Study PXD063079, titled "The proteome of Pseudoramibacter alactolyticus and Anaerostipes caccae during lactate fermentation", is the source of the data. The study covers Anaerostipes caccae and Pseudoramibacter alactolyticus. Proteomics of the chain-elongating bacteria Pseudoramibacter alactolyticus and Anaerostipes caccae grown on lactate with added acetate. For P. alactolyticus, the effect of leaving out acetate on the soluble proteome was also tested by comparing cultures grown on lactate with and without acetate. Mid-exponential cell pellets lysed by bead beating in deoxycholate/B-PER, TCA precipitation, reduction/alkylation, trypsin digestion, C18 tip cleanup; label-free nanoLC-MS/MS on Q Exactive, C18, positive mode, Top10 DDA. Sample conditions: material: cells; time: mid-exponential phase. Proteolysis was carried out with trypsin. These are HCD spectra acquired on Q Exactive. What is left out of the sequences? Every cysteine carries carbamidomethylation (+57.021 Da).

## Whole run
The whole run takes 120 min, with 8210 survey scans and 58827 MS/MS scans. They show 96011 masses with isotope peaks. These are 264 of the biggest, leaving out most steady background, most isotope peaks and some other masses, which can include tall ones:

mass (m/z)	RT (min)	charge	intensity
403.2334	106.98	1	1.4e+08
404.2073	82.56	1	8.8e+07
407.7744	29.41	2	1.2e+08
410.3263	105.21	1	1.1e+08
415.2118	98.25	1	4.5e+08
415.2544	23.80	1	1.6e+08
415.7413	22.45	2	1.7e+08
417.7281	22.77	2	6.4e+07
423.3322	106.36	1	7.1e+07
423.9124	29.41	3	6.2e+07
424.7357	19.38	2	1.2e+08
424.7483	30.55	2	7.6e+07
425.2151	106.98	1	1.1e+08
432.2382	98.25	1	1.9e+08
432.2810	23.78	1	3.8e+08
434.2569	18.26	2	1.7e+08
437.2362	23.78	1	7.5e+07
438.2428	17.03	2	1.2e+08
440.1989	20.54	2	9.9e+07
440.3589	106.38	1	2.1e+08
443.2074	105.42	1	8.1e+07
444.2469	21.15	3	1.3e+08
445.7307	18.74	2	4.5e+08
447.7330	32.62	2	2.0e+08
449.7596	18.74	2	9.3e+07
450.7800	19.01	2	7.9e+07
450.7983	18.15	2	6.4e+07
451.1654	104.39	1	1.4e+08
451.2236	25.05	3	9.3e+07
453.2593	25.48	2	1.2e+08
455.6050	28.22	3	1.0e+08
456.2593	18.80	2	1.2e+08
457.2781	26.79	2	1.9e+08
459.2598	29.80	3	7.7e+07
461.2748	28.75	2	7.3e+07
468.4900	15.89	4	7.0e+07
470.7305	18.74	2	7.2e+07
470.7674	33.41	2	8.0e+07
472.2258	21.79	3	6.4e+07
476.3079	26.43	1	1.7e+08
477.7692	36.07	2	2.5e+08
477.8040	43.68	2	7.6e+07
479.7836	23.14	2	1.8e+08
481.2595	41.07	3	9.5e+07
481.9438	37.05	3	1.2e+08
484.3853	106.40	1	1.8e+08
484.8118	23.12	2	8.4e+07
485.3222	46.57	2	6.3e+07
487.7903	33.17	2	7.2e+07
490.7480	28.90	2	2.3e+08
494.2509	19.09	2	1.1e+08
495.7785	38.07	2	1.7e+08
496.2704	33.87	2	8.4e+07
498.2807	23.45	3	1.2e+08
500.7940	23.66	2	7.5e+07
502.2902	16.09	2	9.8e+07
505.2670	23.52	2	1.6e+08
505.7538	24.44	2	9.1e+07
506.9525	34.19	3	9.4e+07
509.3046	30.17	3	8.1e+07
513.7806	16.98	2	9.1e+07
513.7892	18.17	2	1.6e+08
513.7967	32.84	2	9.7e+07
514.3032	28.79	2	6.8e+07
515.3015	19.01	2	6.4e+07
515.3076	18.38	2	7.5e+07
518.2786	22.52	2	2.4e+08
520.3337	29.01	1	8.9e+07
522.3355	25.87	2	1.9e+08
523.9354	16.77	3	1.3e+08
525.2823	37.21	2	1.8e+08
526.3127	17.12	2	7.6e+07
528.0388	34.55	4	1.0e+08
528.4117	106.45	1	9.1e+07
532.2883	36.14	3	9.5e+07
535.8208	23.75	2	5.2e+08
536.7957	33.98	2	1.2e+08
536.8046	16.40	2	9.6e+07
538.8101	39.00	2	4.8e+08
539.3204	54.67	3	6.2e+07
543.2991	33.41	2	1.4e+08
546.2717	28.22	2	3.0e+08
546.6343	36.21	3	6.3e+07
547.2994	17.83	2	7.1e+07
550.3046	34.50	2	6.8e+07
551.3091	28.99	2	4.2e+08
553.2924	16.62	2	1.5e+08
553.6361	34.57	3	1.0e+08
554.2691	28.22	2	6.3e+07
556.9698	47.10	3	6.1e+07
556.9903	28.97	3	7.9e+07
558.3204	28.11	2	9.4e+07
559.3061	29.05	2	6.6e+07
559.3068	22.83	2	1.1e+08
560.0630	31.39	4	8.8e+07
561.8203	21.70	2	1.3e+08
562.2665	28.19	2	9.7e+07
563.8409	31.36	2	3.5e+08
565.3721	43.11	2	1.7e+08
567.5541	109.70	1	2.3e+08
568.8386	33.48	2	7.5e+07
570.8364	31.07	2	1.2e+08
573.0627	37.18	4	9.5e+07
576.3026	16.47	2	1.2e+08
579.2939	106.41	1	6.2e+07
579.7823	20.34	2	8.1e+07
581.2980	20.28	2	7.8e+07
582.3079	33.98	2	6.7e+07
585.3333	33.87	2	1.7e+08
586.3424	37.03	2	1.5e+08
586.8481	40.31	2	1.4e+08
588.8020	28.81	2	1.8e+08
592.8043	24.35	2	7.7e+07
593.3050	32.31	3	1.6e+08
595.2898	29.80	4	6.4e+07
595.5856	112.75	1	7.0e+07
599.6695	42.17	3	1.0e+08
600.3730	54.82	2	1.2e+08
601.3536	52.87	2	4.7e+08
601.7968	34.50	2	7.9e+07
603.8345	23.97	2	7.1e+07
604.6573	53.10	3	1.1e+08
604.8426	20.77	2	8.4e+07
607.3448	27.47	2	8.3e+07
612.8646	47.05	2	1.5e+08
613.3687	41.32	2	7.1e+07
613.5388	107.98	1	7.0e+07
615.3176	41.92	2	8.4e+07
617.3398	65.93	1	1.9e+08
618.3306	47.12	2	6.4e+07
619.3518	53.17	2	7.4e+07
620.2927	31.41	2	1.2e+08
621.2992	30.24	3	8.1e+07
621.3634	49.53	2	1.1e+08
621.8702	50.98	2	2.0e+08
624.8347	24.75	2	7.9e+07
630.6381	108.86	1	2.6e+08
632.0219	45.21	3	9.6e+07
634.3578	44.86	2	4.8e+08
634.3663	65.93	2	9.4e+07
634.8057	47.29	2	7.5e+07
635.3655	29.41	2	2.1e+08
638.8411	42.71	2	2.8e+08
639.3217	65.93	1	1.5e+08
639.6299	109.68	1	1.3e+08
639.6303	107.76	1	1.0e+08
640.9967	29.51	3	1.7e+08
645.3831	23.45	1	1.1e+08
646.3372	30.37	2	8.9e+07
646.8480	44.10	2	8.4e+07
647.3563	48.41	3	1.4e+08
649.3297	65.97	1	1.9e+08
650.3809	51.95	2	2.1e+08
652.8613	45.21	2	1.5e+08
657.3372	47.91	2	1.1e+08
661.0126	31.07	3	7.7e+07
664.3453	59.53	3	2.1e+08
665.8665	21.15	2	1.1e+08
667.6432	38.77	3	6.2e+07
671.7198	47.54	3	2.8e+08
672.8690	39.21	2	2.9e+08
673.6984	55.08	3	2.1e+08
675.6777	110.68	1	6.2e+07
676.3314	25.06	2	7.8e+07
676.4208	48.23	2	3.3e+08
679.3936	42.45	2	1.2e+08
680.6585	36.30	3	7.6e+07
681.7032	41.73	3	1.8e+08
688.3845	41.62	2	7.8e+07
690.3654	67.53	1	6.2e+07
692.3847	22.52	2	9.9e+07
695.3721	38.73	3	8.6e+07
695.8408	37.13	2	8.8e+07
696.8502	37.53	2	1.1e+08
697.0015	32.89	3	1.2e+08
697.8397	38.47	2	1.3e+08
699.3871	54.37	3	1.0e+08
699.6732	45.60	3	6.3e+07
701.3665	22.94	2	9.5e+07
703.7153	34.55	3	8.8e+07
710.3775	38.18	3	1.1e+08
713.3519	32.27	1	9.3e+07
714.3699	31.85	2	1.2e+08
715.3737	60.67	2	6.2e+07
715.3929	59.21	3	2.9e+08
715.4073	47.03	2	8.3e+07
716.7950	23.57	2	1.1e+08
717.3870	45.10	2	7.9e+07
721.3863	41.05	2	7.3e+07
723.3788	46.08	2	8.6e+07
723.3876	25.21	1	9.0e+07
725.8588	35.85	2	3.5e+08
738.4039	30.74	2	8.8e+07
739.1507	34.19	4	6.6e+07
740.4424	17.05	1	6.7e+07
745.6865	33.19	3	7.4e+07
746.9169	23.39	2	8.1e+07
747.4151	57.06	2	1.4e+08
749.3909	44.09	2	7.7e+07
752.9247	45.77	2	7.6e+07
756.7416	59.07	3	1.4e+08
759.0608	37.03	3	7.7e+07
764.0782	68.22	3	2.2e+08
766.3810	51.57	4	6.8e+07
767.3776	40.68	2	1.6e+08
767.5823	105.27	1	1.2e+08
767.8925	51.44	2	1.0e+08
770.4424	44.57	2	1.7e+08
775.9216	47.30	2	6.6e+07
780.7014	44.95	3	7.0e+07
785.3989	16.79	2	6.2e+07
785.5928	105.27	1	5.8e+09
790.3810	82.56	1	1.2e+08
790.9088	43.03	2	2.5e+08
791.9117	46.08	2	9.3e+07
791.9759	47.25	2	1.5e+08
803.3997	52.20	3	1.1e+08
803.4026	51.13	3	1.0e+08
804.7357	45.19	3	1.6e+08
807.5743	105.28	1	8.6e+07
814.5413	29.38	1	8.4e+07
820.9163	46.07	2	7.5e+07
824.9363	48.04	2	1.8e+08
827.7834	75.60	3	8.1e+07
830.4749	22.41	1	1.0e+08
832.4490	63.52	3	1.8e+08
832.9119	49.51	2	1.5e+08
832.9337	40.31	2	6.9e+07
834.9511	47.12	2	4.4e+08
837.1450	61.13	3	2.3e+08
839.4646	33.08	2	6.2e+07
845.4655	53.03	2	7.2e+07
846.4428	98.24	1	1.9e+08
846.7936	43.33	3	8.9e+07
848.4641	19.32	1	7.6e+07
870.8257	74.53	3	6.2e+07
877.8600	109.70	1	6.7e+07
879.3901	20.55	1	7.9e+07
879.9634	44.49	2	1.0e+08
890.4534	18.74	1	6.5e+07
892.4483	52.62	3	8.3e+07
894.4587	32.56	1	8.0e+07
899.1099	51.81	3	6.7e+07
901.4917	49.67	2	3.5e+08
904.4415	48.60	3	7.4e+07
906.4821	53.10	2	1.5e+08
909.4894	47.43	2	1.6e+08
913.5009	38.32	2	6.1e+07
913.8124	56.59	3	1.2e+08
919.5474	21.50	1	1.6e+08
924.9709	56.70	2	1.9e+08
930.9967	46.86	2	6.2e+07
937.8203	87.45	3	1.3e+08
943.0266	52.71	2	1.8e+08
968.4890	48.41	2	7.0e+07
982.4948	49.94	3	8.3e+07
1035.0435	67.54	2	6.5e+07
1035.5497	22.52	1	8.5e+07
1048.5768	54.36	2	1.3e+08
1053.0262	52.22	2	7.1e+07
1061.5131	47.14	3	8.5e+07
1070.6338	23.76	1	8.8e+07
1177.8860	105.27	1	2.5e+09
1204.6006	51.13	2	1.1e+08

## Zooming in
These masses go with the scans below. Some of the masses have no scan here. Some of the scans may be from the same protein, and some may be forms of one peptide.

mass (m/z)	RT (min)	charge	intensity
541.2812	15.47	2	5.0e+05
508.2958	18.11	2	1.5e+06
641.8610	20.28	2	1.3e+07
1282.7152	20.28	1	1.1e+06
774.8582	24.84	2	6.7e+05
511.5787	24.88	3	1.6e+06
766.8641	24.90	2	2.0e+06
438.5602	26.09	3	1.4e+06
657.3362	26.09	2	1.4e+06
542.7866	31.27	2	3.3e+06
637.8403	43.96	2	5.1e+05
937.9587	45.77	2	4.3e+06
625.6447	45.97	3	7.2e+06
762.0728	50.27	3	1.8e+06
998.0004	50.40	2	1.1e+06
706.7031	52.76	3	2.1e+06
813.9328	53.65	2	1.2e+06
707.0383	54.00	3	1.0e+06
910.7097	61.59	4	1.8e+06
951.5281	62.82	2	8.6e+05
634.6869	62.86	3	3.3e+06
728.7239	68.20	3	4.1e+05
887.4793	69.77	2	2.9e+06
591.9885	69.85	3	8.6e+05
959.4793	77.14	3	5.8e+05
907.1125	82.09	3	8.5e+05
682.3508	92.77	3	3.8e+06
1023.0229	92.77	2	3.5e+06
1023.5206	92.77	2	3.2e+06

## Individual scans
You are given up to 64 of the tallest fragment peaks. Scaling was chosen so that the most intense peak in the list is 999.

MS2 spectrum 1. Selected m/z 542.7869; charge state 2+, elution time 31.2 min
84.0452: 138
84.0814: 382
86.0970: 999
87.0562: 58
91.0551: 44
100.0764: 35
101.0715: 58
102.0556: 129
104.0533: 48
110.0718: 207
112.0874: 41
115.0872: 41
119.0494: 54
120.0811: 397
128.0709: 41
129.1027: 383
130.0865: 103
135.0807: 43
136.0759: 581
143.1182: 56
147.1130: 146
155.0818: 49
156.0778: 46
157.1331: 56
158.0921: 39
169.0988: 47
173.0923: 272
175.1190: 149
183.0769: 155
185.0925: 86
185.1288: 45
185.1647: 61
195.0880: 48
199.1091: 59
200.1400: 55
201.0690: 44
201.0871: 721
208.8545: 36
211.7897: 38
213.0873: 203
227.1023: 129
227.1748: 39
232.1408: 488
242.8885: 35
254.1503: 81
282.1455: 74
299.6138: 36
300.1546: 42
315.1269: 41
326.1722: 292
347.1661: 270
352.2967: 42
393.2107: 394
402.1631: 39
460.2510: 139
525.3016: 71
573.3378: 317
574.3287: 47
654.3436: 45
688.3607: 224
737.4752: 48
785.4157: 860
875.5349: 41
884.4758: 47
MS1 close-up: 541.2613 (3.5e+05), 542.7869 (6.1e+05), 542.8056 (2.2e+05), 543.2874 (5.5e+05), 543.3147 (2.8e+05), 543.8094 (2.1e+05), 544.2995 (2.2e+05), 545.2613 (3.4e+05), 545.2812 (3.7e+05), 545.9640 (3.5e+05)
Interpretation: EAVPDLLN[Deamidated]GR
Confidence in the match: secure, 99%
Source protein: Kinase, PfkB family (ANACAC_00494, B0MAB9, Anaerostipes caccae)
Interpreted peaks:
175.1190 → y1+
232.1408 → y2+
347.1661 → y3+
460.2510 → y4+
573.3378 → y5+
688.3607 → y6+
785.4157 → y7+
393.2107 → y7++
884.4758 → y8+
201.0871 → b2+
300.1546 → b3+
158.0921 → y1-NH3+
183.0769 → b2-H2O+
282.1455 → b3-H2O+
102.0556 → a1+
173.0923 → a2+
185.0925 → internal-PD-CO
213.0873 → internal-PD
227.1748 → internal-LL
326.1722 → internal-PDL
84.0452 → Imm-E-H2O
86.0970 → Imm-L/I
112.0874 → Imm-R-NH3

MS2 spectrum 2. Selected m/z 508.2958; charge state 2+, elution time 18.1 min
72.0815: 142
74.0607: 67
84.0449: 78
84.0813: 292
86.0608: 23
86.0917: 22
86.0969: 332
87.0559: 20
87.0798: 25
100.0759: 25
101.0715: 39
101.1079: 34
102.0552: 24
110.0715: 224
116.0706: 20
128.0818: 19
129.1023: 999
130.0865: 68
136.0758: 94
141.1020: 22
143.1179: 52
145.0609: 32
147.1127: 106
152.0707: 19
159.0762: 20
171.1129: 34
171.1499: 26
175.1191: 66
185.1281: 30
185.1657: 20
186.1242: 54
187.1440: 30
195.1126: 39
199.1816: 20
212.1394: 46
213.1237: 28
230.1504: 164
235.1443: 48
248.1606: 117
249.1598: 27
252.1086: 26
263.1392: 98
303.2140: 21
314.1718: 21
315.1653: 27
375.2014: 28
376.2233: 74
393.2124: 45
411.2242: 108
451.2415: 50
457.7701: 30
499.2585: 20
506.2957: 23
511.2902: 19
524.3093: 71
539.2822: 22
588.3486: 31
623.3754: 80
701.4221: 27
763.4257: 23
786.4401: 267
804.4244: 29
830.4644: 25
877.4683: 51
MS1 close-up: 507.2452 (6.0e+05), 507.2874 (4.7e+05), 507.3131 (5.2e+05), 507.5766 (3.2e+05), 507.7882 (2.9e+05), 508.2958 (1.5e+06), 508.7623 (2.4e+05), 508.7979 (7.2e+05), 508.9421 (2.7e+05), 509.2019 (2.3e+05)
Interpretation: TKYVIYTK
Confidence in the match: secure, 99%
Source protein: Kinase, PfkB family (ANACAC_00494, B0MAB9, Anaerostipes caccae)
Interpreted peaks:
147.1127 → y1+
248.1606 → y2+
411.2242 → y3+
524.3093 → y4+
623.3754 → y5+
786.4401 → y6+
457.7701 → y7++
230.1504 → b2+
393.2124 → b3+
129.1023 → y1-H2O+
130.0865 → y1-NH3+
506.2957 → y4-H2O+
212.1394 → b2-H2O+
213.1237 → b2-NH3+
375.2014 → b3-H2O+
74.0607 → a1+
376.2233 → internal-YVI
72.0815 → Imm-V
84.0813 → Imm-K-NH3
86.0969 → Imm-L/I
101.1079 → Imm-K
136.0758 → Imm-Y

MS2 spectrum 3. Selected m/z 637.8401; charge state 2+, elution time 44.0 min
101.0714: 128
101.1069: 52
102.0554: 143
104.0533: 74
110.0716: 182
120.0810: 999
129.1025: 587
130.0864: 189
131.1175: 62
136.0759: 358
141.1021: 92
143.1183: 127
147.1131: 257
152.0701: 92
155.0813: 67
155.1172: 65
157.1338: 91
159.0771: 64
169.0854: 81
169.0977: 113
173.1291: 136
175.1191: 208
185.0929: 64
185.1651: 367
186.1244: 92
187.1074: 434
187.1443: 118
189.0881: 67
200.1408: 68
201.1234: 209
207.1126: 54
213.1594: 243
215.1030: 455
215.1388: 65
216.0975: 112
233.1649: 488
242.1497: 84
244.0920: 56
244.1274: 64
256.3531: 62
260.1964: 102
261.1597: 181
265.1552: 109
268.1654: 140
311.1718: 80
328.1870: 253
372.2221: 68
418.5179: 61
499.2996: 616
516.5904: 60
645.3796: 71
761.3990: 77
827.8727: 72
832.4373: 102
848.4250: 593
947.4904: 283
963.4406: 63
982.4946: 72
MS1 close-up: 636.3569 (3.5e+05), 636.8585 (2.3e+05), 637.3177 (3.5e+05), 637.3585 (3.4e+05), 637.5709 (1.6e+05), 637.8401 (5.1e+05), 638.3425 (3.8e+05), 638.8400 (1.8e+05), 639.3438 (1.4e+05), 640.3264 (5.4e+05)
Interpretation: DVLVSFDPNLR
Confidence in the match: secure, 99%
Source protein: Kinase, PfkB family (ANACAC_00494, B0MAB9, Anaerostipes caccae)
Interpreted peaks:
175.1191 → y1+
499.2996 → y4+
761.3990 → y6+
848.4250 → y7+
947.4904 → y8+
215.1030 → b2+
328.1870 → b3+
187.1074 → a2+
120.0810 → Imm-F

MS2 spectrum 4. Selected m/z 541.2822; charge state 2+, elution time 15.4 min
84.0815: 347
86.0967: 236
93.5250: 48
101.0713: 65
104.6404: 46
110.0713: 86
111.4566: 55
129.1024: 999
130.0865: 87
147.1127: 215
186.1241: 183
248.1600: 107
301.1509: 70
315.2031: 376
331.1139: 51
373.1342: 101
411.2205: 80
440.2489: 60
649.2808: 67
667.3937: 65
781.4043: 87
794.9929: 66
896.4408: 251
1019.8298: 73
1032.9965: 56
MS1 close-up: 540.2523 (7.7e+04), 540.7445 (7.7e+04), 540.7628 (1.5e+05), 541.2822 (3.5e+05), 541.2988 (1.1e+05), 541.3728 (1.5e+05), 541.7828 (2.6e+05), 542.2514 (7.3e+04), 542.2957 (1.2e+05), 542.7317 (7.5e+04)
Interpretation: GKDGAEIYTK
Confidence in the match: secure, 99%
Source protein: Kinase, PfkB family (ANACAC_00494, B0MAB9, Anaerostipes caccae)
Interpreted peaks:
147.1127 → y1+
248.1600 → y2+
411.2205 → y3+
781.4043 → y7+
896.4408 → y8+
186.1241 → b2+
301.1509 → b3+
129.1024 → y1-H2O+
130.0865 → y1-NH3+
373.1342 → internal-DGAE
84.0815 → Imm-K-NH3
86.0967 → Imm-L/I

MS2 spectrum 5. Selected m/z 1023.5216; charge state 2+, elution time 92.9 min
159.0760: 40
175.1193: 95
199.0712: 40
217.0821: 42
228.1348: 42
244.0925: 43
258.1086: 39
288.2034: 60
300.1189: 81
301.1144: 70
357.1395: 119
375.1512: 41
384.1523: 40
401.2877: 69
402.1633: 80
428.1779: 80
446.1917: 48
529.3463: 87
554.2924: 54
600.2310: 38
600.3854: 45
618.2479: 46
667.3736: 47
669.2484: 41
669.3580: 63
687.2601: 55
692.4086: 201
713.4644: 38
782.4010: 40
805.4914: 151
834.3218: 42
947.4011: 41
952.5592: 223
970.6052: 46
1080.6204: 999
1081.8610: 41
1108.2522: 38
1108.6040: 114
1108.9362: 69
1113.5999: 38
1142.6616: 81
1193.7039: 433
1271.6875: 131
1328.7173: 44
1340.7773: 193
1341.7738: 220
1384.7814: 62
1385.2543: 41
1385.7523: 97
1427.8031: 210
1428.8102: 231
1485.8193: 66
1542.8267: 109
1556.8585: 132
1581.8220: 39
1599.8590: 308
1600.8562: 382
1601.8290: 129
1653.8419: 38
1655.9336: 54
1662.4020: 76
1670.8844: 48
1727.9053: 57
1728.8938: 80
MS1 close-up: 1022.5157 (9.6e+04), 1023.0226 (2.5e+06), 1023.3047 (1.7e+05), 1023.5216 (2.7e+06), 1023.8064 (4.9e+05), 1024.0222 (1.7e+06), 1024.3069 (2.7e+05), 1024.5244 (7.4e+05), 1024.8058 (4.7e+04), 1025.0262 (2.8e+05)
Interpretation: DTTGAGDSFIGAFLYQLLR via the M+1 peak
Confidence in the match: secure, 99%
Source protein: Kinase, PfkB family (ANACAC_00494, B0MAB9, Anaerostipes caccae)
Interpreted peaks:
175.1193 → y1+
288.2034 → y2+
401.2877 → y3+
529.3463 → y4+
692.4086 → y5+
805.4914 → y6+
952.5592 → y7+
1080.6204 → y9+
1193.7039 → y10+
1340.7773 → y11+
1427.8031 → y12+
1542.8267 → y13+
1599.8590 → y14+
1670.8844 → y15+
1727.9053 → y16+
217.0821 → b2+
375.1512 → b4+
446.1917 → b5+
199.0712 → b2-H2O+
300.1189 → b3-H2O+
357.1395 → b4-H2O+
428.1779 → b5-H2O+
600.2310 → b7-H2O+
687.2601 → b8-H2O+
834.3218 → b9-H2O+
947.4011 → b10-H2O+
159.0760 → internal-TG
244.0925 → internal-AGD
301.1144 → internal-GAGD
1341.7738 → y11+ 13C
1428.8102 → y12+ 13C
1600.8562 → y14+ 13C
1728.8938 → y16+ 13C

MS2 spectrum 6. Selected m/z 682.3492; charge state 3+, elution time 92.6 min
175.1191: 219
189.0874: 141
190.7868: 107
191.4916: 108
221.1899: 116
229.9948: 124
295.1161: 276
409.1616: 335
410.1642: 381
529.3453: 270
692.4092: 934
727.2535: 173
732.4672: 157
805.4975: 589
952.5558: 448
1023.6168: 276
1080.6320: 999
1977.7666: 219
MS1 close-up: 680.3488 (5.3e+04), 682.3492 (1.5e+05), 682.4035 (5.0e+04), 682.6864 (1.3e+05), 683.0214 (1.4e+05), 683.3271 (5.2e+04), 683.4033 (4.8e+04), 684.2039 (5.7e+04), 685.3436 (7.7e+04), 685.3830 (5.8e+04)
Interpretation: DTTGAGDSFIGAFLYQLLR
Confidence in the match: probable, 90%
Source protein: Kinase, PfkB family (ANACAC_00494, B0MAB9, Anaerostipes caccae)
Interpreted peaks:
175.1191 → y1+
529.3453 → y4+
692.4092 → y5+
805.4975 → y6+
952.5558 → y7+
1023.6168 → y8+
1080.6320 → y9+
189.0874 → a2+

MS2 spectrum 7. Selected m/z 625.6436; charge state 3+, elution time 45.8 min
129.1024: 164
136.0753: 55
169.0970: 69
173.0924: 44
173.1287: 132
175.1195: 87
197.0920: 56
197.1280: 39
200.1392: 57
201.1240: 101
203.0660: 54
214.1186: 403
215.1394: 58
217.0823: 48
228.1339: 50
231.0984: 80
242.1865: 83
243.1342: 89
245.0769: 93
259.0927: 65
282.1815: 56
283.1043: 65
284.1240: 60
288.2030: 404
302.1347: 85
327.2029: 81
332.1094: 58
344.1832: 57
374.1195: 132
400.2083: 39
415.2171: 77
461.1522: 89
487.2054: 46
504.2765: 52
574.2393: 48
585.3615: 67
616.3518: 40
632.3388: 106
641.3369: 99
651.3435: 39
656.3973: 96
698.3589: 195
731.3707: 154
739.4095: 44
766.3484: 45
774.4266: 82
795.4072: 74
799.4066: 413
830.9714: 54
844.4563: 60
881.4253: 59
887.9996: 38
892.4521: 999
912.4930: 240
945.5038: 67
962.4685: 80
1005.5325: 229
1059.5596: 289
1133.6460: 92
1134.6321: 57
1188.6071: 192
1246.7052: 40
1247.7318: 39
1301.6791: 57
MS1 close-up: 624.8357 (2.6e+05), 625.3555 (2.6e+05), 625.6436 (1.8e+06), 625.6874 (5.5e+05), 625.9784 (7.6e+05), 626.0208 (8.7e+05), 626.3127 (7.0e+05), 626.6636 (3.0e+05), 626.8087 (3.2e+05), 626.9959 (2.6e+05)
Interpretation: ISDEELEFITGHTDIR
Confidence in the match: secure, 99%
Source protein: Kinase, PfkB family (ANACAC_00494, B0MAB9, Anaerostipes caccae)
Interpreted peaks:
175.1195 → y1+
288.2030 → y2+
504.2765 → y4+
641.3369 → y5+
698.3589 → y6+
799.4066 → y7+
400.2083 → y7++
912.4930 → y8+
1059.5596 → y9+
1188.6071 → y10+
1301.6791 → y11+
651.3435 → y11++
881.4253 → y15++
201.1240 → b2+
574.2393 → b5+
173.1287 → a2+
332.1094 → internal-SDE
374.1195 → internal-DEE
461.1522 → internal-SDEE
487.2054 → internal-DEEL

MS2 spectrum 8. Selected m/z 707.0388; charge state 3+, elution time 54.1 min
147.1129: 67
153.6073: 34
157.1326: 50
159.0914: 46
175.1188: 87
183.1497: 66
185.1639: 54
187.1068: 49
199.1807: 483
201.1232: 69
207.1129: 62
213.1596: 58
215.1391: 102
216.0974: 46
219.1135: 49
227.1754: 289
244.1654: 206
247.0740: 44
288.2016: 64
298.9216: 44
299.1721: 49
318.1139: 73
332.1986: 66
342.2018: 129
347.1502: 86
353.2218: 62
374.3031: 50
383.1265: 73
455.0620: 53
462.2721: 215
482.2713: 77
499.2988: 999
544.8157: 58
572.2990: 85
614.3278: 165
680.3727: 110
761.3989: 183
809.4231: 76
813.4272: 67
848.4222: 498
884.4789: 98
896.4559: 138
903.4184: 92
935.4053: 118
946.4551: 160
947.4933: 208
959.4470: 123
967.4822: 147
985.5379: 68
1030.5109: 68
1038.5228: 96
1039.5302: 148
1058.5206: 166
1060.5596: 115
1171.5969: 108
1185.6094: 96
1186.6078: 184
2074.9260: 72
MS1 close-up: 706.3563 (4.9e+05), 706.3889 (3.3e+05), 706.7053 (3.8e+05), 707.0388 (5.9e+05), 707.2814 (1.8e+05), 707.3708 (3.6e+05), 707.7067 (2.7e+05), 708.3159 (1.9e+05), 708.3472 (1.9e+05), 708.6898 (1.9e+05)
Interpretation: LIDMAN[Deamidated]GKDVLVSFDPNLR via the M+1 peak
Confidence in the match: probable, 90%
Source protein: Kinase, PfkB family (ANACAC_00494, B0MAB9, Anaerostipes caccae)
Interpreted peaks:
175.1188 → y1+
288.2016 → y2+
499.2988 → y4+
614.3278 → y5+
761.3989 → y6+
848.4222 → y7+
947.4933 → y8+
1060.5596 → y9+
946.4551 → y17++
227.1754 → b2+
342.2018 → b3+
959.4470 → b9+
1058.5206 → b10+
1171.5969 → b11+
482.2713 → y4-NH3+
199.1807 → a2+
185.1639 → internal-VL-CO
187.1068 → internal-VS
213.1596 → internal-VL
247.0740 → internal-DM
318.1139 → internal-DMA

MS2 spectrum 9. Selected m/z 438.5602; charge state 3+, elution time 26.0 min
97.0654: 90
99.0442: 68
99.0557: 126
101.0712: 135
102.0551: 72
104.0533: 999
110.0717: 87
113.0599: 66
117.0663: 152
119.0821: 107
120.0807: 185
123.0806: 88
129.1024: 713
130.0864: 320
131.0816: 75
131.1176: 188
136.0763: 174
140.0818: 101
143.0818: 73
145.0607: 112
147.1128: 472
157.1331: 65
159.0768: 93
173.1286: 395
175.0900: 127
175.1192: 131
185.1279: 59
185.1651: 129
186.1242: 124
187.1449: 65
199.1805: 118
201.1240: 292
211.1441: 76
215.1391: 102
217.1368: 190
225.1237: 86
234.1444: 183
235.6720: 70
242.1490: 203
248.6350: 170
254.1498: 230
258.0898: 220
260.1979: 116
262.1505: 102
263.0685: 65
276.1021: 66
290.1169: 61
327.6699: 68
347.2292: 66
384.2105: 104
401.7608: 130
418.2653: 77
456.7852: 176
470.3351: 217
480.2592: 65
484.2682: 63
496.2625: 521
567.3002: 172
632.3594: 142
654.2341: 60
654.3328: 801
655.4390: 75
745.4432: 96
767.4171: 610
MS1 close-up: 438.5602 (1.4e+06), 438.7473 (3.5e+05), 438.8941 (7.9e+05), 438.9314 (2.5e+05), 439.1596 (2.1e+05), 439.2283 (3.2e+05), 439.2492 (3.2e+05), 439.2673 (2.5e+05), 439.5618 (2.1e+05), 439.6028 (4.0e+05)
Interpretation: GSMASILSAPHSR
Confidence in the match: secure, 99%
Source protein: ABC-2 family transporter protein (ANACAC_03752, B0MJE0, Anaerostipes caccae)
Interpreted peaks:
175.1192 → y1+
262.1505 → y2+
496.2625 → y4+
248.6350 → y4++
567.3002 → y5+
654.3328 → y6+
327.6699 → y6++
767.4171 → y7+
384.2105 → y7++
484.2682 → y9++
145.0607 → b2+
276.1021 → b3+
258.0898 → b3-H2O+
117.0663 → a2+
290.1169 → internal-SMA
104.0533 → Imm-M
110.0717 → Imm-H

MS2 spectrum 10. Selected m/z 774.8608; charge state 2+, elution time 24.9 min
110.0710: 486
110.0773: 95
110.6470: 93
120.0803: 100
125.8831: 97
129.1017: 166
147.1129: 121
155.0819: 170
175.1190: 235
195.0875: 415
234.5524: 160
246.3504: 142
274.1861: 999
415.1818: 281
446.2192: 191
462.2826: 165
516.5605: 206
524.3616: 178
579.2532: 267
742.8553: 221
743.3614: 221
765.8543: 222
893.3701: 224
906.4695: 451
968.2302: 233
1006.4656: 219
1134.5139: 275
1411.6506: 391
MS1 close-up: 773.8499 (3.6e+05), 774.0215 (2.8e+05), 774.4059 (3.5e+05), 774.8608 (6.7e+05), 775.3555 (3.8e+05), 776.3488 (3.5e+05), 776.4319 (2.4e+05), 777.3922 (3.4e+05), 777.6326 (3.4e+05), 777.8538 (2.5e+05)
Interpretation: HGM[Oxidation]TEAPGYSIDVR
Confidence in the match: probable, 90%
Source protein: Kinase, PfkB family (ANACAC_00494, B0MAB9, Anaerostipes caccae)
Interpreted peaks:
175.1190 → y1+
274.1861 → y2+
906.4695 → y8+
1411.6506 → y13+
195.0875 → b2+
579.2532 → b6-CH4SO+
742.8553 → precursor-CH4SO++
765.8543 → precursor-H2O++
155.0819 → internal-PG
110.0710 → Imm-H
743.3614 → precursor-CH4SO++ 13C

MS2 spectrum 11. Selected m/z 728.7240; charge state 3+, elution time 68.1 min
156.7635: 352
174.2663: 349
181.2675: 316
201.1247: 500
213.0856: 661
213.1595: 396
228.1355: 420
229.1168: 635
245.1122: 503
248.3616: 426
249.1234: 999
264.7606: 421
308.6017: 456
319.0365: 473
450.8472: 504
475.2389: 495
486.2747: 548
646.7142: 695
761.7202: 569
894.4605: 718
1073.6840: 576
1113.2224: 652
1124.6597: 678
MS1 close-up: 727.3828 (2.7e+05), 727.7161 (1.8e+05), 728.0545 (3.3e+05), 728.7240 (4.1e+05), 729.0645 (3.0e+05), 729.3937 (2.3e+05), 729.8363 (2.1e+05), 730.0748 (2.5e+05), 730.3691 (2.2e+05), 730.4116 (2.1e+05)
Interpretation: unassigned

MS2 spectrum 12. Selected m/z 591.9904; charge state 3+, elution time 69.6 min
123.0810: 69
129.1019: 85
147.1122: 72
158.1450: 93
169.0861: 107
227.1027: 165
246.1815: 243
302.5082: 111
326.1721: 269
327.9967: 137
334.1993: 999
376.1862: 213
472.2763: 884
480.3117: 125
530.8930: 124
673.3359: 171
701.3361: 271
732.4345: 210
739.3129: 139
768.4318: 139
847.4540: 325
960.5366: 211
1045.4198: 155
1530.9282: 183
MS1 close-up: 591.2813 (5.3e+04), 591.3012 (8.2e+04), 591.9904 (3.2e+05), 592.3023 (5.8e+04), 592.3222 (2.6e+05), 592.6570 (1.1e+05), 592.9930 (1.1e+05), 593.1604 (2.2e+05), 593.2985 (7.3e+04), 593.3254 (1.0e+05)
Interpretation: LCGIGEALIDFIPEVK
Confidence in the match: probable, 90%
Source protein: Kinase, PfkB family (ANACAC_00494, B0MAB9, Anaerostipes caccae)
Interpreted peaks:
147.1122 → y1+
246.1815 → y2+
472.2763 → y4+
732.4345 → y6+
847.4540 → y7+
960.5366 → y8+
701.3361 → b7+
129.1019 → y1-H2O+
673.3359 → a7+
227.1027 → internal-PE
326.1721 → internal-PEV
376.1862 → internal-IDF

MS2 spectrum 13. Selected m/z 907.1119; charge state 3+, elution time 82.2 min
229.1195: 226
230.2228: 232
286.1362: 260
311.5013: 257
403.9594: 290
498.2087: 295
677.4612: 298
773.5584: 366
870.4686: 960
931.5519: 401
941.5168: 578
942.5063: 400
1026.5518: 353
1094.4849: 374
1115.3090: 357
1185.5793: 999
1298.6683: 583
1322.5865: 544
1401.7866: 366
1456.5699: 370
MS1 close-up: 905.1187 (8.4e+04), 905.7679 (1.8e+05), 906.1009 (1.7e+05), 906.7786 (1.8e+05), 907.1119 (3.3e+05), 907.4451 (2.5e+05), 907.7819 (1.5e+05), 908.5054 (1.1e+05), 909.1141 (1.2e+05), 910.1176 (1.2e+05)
Interpretation: LGDDPFGDYIVEVLDEAGIDTSHIK via the M+1 peak
Confidence in the match: uncertain, 60%
Source protein: Kinase, PfkB family (ANACAC_00494, B0MAB9, Anaerostipes caccae), if the peptide is right
Interpreted peaks:
870.4686 → y8+
941.5168 → y9+
1185.5793 → y11+
1298.6683 → y12+
286.1362 → b3+
942.5063 → y17-H2O++
229.1195 → internal-VE

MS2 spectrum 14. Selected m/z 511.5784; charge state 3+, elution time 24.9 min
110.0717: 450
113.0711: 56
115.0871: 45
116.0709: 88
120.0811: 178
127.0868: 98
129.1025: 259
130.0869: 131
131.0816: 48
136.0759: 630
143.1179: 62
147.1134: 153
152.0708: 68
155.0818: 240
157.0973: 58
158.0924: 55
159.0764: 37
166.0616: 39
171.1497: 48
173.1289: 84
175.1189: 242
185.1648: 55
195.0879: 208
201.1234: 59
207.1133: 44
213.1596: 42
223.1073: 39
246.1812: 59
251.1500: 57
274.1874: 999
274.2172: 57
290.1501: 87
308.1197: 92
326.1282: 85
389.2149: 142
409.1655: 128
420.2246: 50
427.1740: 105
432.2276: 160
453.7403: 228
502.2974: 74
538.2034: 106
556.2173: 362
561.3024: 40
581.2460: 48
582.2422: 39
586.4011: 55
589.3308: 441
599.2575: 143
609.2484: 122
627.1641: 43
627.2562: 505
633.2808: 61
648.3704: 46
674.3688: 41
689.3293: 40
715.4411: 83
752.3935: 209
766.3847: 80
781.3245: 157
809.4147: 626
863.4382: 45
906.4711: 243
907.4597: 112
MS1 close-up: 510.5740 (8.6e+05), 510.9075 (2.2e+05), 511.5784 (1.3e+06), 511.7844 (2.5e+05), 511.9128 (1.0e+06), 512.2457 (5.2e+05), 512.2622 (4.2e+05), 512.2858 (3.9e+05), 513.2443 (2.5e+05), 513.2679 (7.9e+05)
Compared with scan 10, this peptide measures about 15.99 Da lighter. The peaks in common include that scan's b2+, y1+, y2+ and y8+.
Interpretation: HGMTEAPGYSIDVR
Confidence in the match: secure, 99%
Source protein: Kinase, PfkB family (ANACAC_00494, B0MAB9, Anaerostipes caccae)
Interpreted peaks:
175.1189 → y1+
274.1874 → y2+
389.2149 → y3+
502.2974 → y4+
589.3308 → y5+
752.3935 → y6+
809.4147 → y7+
906.4711 → y8+
453.7403 → y8++
195.0879 → b2+
326.1282 → b3+
427.1740 → b4+
556.2173 → b5+
627.2562 → b6+
781.3245 → b8+
158.0924 → y1-NH3+
689.3293 → y13-H2O++
308.1197 → b3-H2O+
409.1655 → b4-H2O+
538.2034 → b5-H2O+
609.2484 → b6-H2O+
599.2575 → a6+
127.0868 → internal-PG-CO
155.0818 → internal-PG
173.1289 → internal-SI-CO
201.1234 → internal-SI
110.0717 → Imm-H
136.0759 → Imm-Y

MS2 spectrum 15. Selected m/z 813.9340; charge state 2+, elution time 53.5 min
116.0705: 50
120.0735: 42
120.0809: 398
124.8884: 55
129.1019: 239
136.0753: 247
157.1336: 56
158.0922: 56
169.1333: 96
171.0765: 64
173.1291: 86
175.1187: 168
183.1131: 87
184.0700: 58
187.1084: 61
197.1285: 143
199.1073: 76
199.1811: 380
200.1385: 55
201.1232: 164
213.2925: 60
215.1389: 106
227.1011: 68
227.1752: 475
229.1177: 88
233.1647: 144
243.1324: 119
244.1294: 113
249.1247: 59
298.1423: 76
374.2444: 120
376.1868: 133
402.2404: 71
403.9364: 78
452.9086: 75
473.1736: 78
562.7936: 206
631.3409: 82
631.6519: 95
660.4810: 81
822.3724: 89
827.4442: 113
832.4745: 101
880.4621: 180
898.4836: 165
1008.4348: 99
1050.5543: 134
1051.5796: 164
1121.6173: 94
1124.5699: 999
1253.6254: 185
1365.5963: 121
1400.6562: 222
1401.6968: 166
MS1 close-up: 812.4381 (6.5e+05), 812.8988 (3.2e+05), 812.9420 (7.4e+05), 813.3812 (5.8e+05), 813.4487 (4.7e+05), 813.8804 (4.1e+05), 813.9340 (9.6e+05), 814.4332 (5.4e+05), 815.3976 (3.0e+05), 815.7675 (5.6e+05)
Interpretation: LIFEPEAAYYAALR
Confidence in the match: probable, 90%
Source protein: Pyruvate dehydrogenase complex repressor (pdhR, B0MFT8, Anaerostipes caccae)
Interpreted peaks:
175.1187 → y1+
827.4442 → y7+
898.4836 → y8+
1124.5699 → y10+
562.7936 → y10++
1253.6254 → y11+
227.1752 → b2+
374.2444 → b3+
158.0922 → y1-NH3+
199.1811 → a2+
199.1073 → internal-EP-CO
227.1011 → internal-EP
298.1423 → internal-PEA
120.0809 → Imm-F
136.0753 → Imm-Y

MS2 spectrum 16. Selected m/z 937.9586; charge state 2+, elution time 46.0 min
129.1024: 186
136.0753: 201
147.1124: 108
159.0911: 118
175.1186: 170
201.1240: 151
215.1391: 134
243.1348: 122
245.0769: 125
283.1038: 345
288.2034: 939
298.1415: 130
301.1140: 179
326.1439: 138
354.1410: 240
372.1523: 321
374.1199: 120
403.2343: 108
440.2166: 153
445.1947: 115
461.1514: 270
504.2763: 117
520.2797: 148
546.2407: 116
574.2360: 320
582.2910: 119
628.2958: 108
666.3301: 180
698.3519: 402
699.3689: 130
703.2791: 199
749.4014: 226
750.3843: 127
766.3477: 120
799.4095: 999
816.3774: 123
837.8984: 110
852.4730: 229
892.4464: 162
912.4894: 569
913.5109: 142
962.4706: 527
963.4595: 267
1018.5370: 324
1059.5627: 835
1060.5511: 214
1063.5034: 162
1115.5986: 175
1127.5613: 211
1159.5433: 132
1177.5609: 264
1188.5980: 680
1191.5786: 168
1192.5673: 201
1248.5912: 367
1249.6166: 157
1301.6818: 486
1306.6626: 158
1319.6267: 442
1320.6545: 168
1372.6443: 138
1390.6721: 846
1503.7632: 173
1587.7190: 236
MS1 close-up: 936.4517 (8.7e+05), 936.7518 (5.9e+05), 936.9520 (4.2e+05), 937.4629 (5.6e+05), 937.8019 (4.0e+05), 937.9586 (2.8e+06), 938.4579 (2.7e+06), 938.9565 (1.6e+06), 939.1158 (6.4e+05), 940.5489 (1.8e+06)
Same neutral mass as scan 7, at another charge and at about the same time. Shared peaks include scan 7's y2+, y4+, y6+, y7+, y8+, y9+, y10+ and y11+.
Interpretation: ISDEELEFITGHTDIR
Confidence in the match: secure, 99%
Source protein: Kinase, PfkB family (ANACAC_00494, B0MAB9, Anaerostipes caccae)
Interpreted peaks:
175.1186 → y1+
288.2034 → y2+
403.2343 → y3+
504.2763 → y4+
698.3519 → y6+
799.4095 → y7+
912.4894 → y8+
1059.5627 → y9+
1188.5980 → y10+
1301.6818 → y11+
837.8984 → y14++
201.1240 → b2+
445.1947 → b4+
574.2360 → b5+
816.3774 → b7+
1177.5609 → b10+
1587.7190 → b14+
298.1415 → b3-H2O+
1159.5433 → b10-H2O+
546.2407 → a5+
215.1391 → internal-IT
243.1348 → internal-EL
245.0769 → internal-DE
354.1410 → internal-HTD
374.1199 → internal-DEE
461.1514 → internal-SDEE

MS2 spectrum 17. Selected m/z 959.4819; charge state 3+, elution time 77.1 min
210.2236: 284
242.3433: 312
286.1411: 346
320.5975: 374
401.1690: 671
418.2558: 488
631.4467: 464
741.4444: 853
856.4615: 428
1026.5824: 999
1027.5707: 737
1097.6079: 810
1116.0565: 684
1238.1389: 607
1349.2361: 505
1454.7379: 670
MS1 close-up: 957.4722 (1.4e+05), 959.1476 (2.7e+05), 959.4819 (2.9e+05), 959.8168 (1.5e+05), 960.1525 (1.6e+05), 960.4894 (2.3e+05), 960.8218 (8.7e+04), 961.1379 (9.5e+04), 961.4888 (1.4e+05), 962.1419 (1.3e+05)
Interpretation: LGDDPFGDYIVEVLDEAGIDTSHIKR via the M+2 peak
Confidence in the match: probable, 90%
Source protein: Kinase, PfkB family (ANACAC_00494, B0MAB9, Anaerostipes caccae)
Interpreted peaks:
741.4444 → y6+
856.4615 → y7+
1026.5824 → y9+
1097.6079 → y10+
1454.7379 → y13+
286.1411 → b3+
401.1690 → b4+

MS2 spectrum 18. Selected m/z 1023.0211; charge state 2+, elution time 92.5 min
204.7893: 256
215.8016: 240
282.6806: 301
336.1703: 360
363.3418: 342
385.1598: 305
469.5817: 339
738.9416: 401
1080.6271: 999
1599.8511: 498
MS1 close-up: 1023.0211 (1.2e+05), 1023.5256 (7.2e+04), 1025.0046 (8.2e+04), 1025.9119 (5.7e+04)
Interpretation: DTTGAGDSFIGAFLYQLLR
Confidence in the match: uncertain, 60%
Source protein: Kinase, PfkB family (ANACAC_00494, B0MAB9, Anaerostipes caccae), if the peptide is right
Interpreted peaks:
1080.6271 → y9+
1599.8511 → y14+

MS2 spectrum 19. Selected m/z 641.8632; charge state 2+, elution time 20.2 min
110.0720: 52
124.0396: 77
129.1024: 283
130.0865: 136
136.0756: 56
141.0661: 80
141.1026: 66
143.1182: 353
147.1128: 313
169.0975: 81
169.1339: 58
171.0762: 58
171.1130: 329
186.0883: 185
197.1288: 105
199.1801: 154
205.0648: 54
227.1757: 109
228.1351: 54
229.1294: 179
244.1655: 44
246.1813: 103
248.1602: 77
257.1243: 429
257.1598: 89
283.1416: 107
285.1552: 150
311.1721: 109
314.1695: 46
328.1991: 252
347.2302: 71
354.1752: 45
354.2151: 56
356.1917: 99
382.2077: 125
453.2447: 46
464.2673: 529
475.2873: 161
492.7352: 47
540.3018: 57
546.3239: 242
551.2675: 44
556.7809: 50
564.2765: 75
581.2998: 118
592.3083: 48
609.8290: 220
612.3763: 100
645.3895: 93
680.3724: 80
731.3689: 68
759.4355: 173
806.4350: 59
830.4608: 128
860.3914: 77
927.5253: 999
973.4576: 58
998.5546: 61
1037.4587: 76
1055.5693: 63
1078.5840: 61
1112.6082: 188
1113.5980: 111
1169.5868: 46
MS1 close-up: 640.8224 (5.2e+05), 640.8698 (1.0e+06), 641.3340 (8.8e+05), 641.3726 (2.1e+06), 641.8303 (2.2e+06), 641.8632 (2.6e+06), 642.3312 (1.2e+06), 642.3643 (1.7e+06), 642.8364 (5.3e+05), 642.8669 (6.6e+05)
Interpretation: VAGGAPANVAGAVTK
Confidence in the match: secure, 99%
Source protein: Kinase, PfkB family (ANACAC_00494, B0MAB9, Anaerostipes caccae)
Interpreted peaks:
147.1128 → y1+
248.1602 → y2+
347.2302 → y3+
475.2873 → y5+
546.3239 → y6+
645.3895 → y7+
759.4355 → y8+
830.4608 → y9+
927.5253 → y10+
464.2673 → y10++
998.5546 → y11+
1055.5693 → y12+
1112.6082 → y13+
171.1130 → b2+
228.1351 → b3+
285.1552 → b4+
356.1917 → b5+
453.2447 → b6+
129.1024 → y1-H2O+
130.0865 → y1-NH3+
143.1182 → a2+
257.1598 → a4+
328.1991 → a5+
141.1026 → internal-AP-CO
169.0975 → internal-AP
186.0883 → internal-AN
257.1243 → internal-AGGA
283.1416 → internal-PAN
354.1752 → internal-APAN
382.2077 → internal-PANV

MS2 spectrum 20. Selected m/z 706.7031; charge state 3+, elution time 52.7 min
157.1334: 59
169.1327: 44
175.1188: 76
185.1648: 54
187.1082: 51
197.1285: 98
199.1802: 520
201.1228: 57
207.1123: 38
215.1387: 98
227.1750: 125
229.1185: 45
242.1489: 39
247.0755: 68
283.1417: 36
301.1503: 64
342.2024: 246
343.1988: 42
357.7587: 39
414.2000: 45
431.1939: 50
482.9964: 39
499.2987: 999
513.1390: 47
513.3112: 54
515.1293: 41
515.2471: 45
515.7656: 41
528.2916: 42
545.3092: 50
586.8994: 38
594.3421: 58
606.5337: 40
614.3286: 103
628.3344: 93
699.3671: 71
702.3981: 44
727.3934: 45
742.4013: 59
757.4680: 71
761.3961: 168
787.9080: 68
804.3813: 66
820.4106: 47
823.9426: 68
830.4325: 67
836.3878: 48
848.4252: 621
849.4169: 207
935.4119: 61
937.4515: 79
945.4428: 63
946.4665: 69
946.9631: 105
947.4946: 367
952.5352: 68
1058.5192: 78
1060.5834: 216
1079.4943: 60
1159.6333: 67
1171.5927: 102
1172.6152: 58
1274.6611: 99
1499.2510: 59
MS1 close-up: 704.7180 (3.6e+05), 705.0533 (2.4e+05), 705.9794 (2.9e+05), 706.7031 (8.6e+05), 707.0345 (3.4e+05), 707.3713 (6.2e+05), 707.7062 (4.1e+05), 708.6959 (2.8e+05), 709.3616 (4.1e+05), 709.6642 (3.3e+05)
Relative to scan 3, this peptide measures about 843.42 Da heavier. Shared peaks include scan 3's y1+, y4+, y6+, y7+ and y8+. Moved by the same mass: that scan's b2+ to 1058.5192 (b10+ here), b3+ to 1171.5927 (b11+ here).
Interpretation: LIDMAN[Deamidated]GKDVLVSFDPNLR
Confidence in the match: probable, 95%
Source protein: Kinase, PfkB family (ANACAC_00494, B0MAB9, Anaerostipes caccae)
Interpreted peaks:
175.1188 → y1+
499.2987 → y4+
614.3286 → y5+
761.3961 → y6+
848.4252 → y7+
947.4946 → y8+
1060.5834 → y9+
1159.6333 → y10+
1274.6611 → y11+
787.9080 → y14++
946.4665 → y17++
227.1750 → b2+
342.2024 → b3+
1058.5192 → b10+
1171.5927 → b11+
937.4515 → y17-H2O++
414.2000 → b8-NH3++
199.1802 → a2+
187.1082 → internal-VS
201.1228 → internal-ID-CO
229.1185 → internal-ID
247.0755 → internal-DM
301.1503 → internal-N[Deamidated]GK
343.1988 → internal-KDV
431.1939 → internal-IDMA
946.9631 → y17++ 13C

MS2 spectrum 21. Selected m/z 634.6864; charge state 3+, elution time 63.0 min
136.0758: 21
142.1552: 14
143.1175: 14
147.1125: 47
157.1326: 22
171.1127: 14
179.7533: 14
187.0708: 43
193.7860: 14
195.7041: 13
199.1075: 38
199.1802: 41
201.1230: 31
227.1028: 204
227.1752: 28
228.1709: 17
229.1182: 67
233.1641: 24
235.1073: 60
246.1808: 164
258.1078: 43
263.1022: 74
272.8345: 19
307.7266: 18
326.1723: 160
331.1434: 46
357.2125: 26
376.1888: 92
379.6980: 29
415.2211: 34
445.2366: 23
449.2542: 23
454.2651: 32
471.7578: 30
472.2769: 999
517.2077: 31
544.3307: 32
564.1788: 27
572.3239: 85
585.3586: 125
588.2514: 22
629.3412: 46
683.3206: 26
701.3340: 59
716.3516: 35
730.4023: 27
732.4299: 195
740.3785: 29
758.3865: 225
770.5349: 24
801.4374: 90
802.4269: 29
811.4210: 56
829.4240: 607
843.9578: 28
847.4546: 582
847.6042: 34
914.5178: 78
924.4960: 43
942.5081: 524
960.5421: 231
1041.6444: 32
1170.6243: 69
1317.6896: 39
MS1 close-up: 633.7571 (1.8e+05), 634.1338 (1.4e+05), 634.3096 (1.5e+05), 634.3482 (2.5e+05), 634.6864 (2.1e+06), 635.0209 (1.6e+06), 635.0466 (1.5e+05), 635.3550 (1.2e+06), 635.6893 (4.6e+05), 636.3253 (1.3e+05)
Compared with scan 12, this peptide measures about 128.09 Da heavier. Recurring here: that scan's y1+, y2+, y4+, y6+, y7+ and y8+. Moved by the same mass: scan 12's b7+ to 829.4240 (b8+ here).
Interpretation: KLCGIGEALIDFIPEVK
Confidence in the match: secure, 99%
Source protein: Kinase, PfkB family (ANACAC_00494, B0MAB9, Anaerostipes caccae)
Interpreted peaks:
147.1125 → y1+
246.1808 → y2+
472.2769 → y4+
585.3586 → y5+
732.4299 → y6+
847.4546 → y7+
960.5421 → y8+
572.3239 → b5+
629.3412 → b6+
758.3865 → b7+
379.6980 → b7++
829.4240 → b8+
415.2211 → b8++
942.5081 → b9+
471.7578 → b9++
1170.6243 → b11+
1317.6896 → b12+
228.1709 → y2-H2O+
357.2125 → y3-H2O+
454.2651 → y4-H2O+
740.3785 → b7-H2O+
811.4210 → b8-H2O+
924.4960 → b9-H2O+
544.3307 → a5+
914.5178 → a9+
143.1175 → internal-GI-CO
171.1127 → internal-GI
187.0708 → internal-GE
199.1075 → internal-PE-CO
199.1802 → internal-LI-CO
201.1230 → internal-ID-CO
227.1028 → internal-PE
227.1752 → internal-LI
229.1182 → internal-ID
235.1073 → internal-DF-CO
258.1078 → internal-GEA
263.1022 → internal-DF
326.1723 → internal-PEV
331.1434 → internal-LCG
376.1888 → internal-IDF

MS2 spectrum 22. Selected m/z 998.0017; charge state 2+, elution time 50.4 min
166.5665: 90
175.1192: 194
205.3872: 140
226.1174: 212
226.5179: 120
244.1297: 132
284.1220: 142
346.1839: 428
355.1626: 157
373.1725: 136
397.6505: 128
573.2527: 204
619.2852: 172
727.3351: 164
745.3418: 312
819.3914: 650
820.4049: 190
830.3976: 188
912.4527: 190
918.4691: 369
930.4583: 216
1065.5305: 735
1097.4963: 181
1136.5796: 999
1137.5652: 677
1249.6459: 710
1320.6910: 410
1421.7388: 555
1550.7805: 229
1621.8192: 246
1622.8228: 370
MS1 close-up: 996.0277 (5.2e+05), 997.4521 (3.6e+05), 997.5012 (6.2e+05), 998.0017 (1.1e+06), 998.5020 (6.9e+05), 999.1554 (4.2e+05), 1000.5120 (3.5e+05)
Interpretation: DKEAETALAFVSLASDGNR via the M+1 peak
Confidence in the match: secure, 99%
Source protein: Kinase, PfkB family (ANACAC_00494, B0MAB9, Anaerostipes caccae)
Interpreted peaks:
175.1192 → y1+
346.1839 → y3+
619.2852 → y6+
819.3914 → y8+
918.4691 → y9+
1065.5305 → y10+
1136.5796 → y11+
1249.6459 → y12+
1320.6910 → y13+
1421.7388 → y14+
1550.7805 → y15+
1621.8192 → y16+
244.1297 → b2+
373.1725 → b3+
573.2527 → b5+
745.3418 → b7+
226.1174 → b2-H2O+
355.1626 → b3-H2O+
727.3351 → b7-H2O+
1622.8228 → y16+ 13C

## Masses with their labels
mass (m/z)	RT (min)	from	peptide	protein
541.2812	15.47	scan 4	GKDGAEIYTK	Kinase, PfkB family (B0MAB9)
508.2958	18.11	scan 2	TKYVIYTK	Kinase, PfkB family (B0MAB9)
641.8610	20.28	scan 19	VAGGAPANVAGAVTK	Kinase, PfkB family (B0MAB9)
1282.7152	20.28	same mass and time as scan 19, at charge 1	VAGGAPANVAGAVTK	Kinase, PfkB family (B0MAB9)
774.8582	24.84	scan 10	HGM[Oxidation]TEAPGYSIDVR	Kinase, PfkB family (B0MAB9)
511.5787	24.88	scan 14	HGMTEAPGYSIDVR	Kinase, PfkB family (B0MAB9)
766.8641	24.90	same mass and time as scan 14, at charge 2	HGMTEAPGYSIDVR	Kinase, PfkB family (B0MAB9)
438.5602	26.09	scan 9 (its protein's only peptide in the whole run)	GSMASILSAPHSR	ABC-2 family transporter protein (B0MJE0) (rests on one peptide)
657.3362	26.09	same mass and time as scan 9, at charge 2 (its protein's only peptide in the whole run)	GSMASILSAPHSR	ABC-2 family transporter protein (B0MJE0) (rests on one peptide)
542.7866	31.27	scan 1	EAVPDLLN[Deamidated]GR	Kinase, PfkB family (B0MAB9)
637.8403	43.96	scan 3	DVLVSFDPNLR	Kinase, PfkB family (B0MAB9)
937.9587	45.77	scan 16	ISDEELEFITGHTDIR	Kinase, PfkB family (B0MAB9)
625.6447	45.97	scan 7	ISDEELEFITGHTDIR	Kinase, PfkB family (B0MAB9)
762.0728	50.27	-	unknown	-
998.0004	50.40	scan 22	DKEAETALAFVSLASDGNR via the M+1 peak	Kinase, PfkB family (B0MAB9)
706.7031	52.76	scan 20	LIDMAN[Deamidated]GKDVLVSFDPNLR	Kinase, PfkB family (B0MAB9)
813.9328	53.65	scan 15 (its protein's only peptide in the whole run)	LIFEPEAAYYAALR	pdhR (rests on one peptide)
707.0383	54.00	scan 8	LIDMAN[Deamidated]GKDVLVSFDPNLR via the M+1 peak	Kinase, PfkB family (B0MAB9)
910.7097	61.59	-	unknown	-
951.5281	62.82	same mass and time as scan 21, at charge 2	KLCGIGEALIDFIPEVK	Kinase, PfkB family (B0MAB9)
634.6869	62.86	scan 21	KLCGIGEALIDFIPEVK	Kinase, PfkB family (B0MAB9)
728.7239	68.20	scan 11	unknown	-
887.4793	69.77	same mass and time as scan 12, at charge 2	LCGIGEALIDFIPEVK	Kinase, PfkB family (B0MAB9)
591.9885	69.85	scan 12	LCGIGEALIDFIPEVK	Kinase, PfkB family (B0MAB9)
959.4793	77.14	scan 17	LGDDPFGDYIVEVLDEAGIDTSHIKR via the M+2 peak	Kinase, PfkB family (B0MAB9)
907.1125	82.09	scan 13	LGDDPFGDYIVEVLDEAGIDTSHIK via the M+1 peak (uncertain)	Kinase, PfkB family (B0MAB9), if the peptide is right
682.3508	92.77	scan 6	DTTGAGDSFIGAFLYQLLR	Kinase, PfkB family (B0MAB9)
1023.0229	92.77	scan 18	DTTGAGDSFIGAFLYQLLR (uncertain)	Kinase, PfkB family (B0MAB9), if the peptide is right
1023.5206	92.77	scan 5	DTTGAGDSFIGAFLYQLLR via the M+1 peak	Kinase, PfkB family (B0MAB9)

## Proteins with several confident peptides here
- Scans 1, 2, 3, 4, 5, 6, 7, 8, 10, 12, 14, 16, 17, 19, 20, 21 and 22: 13 peptides of Kinase, PfkB family (ANACAC_00494, B0MAB9, Anaerostipes caccae). These scans cover residues 4-20, 33-47, 58-102, 151-169 and 195-271 of its 323 residues. Scans 13 and 18 may belong here too.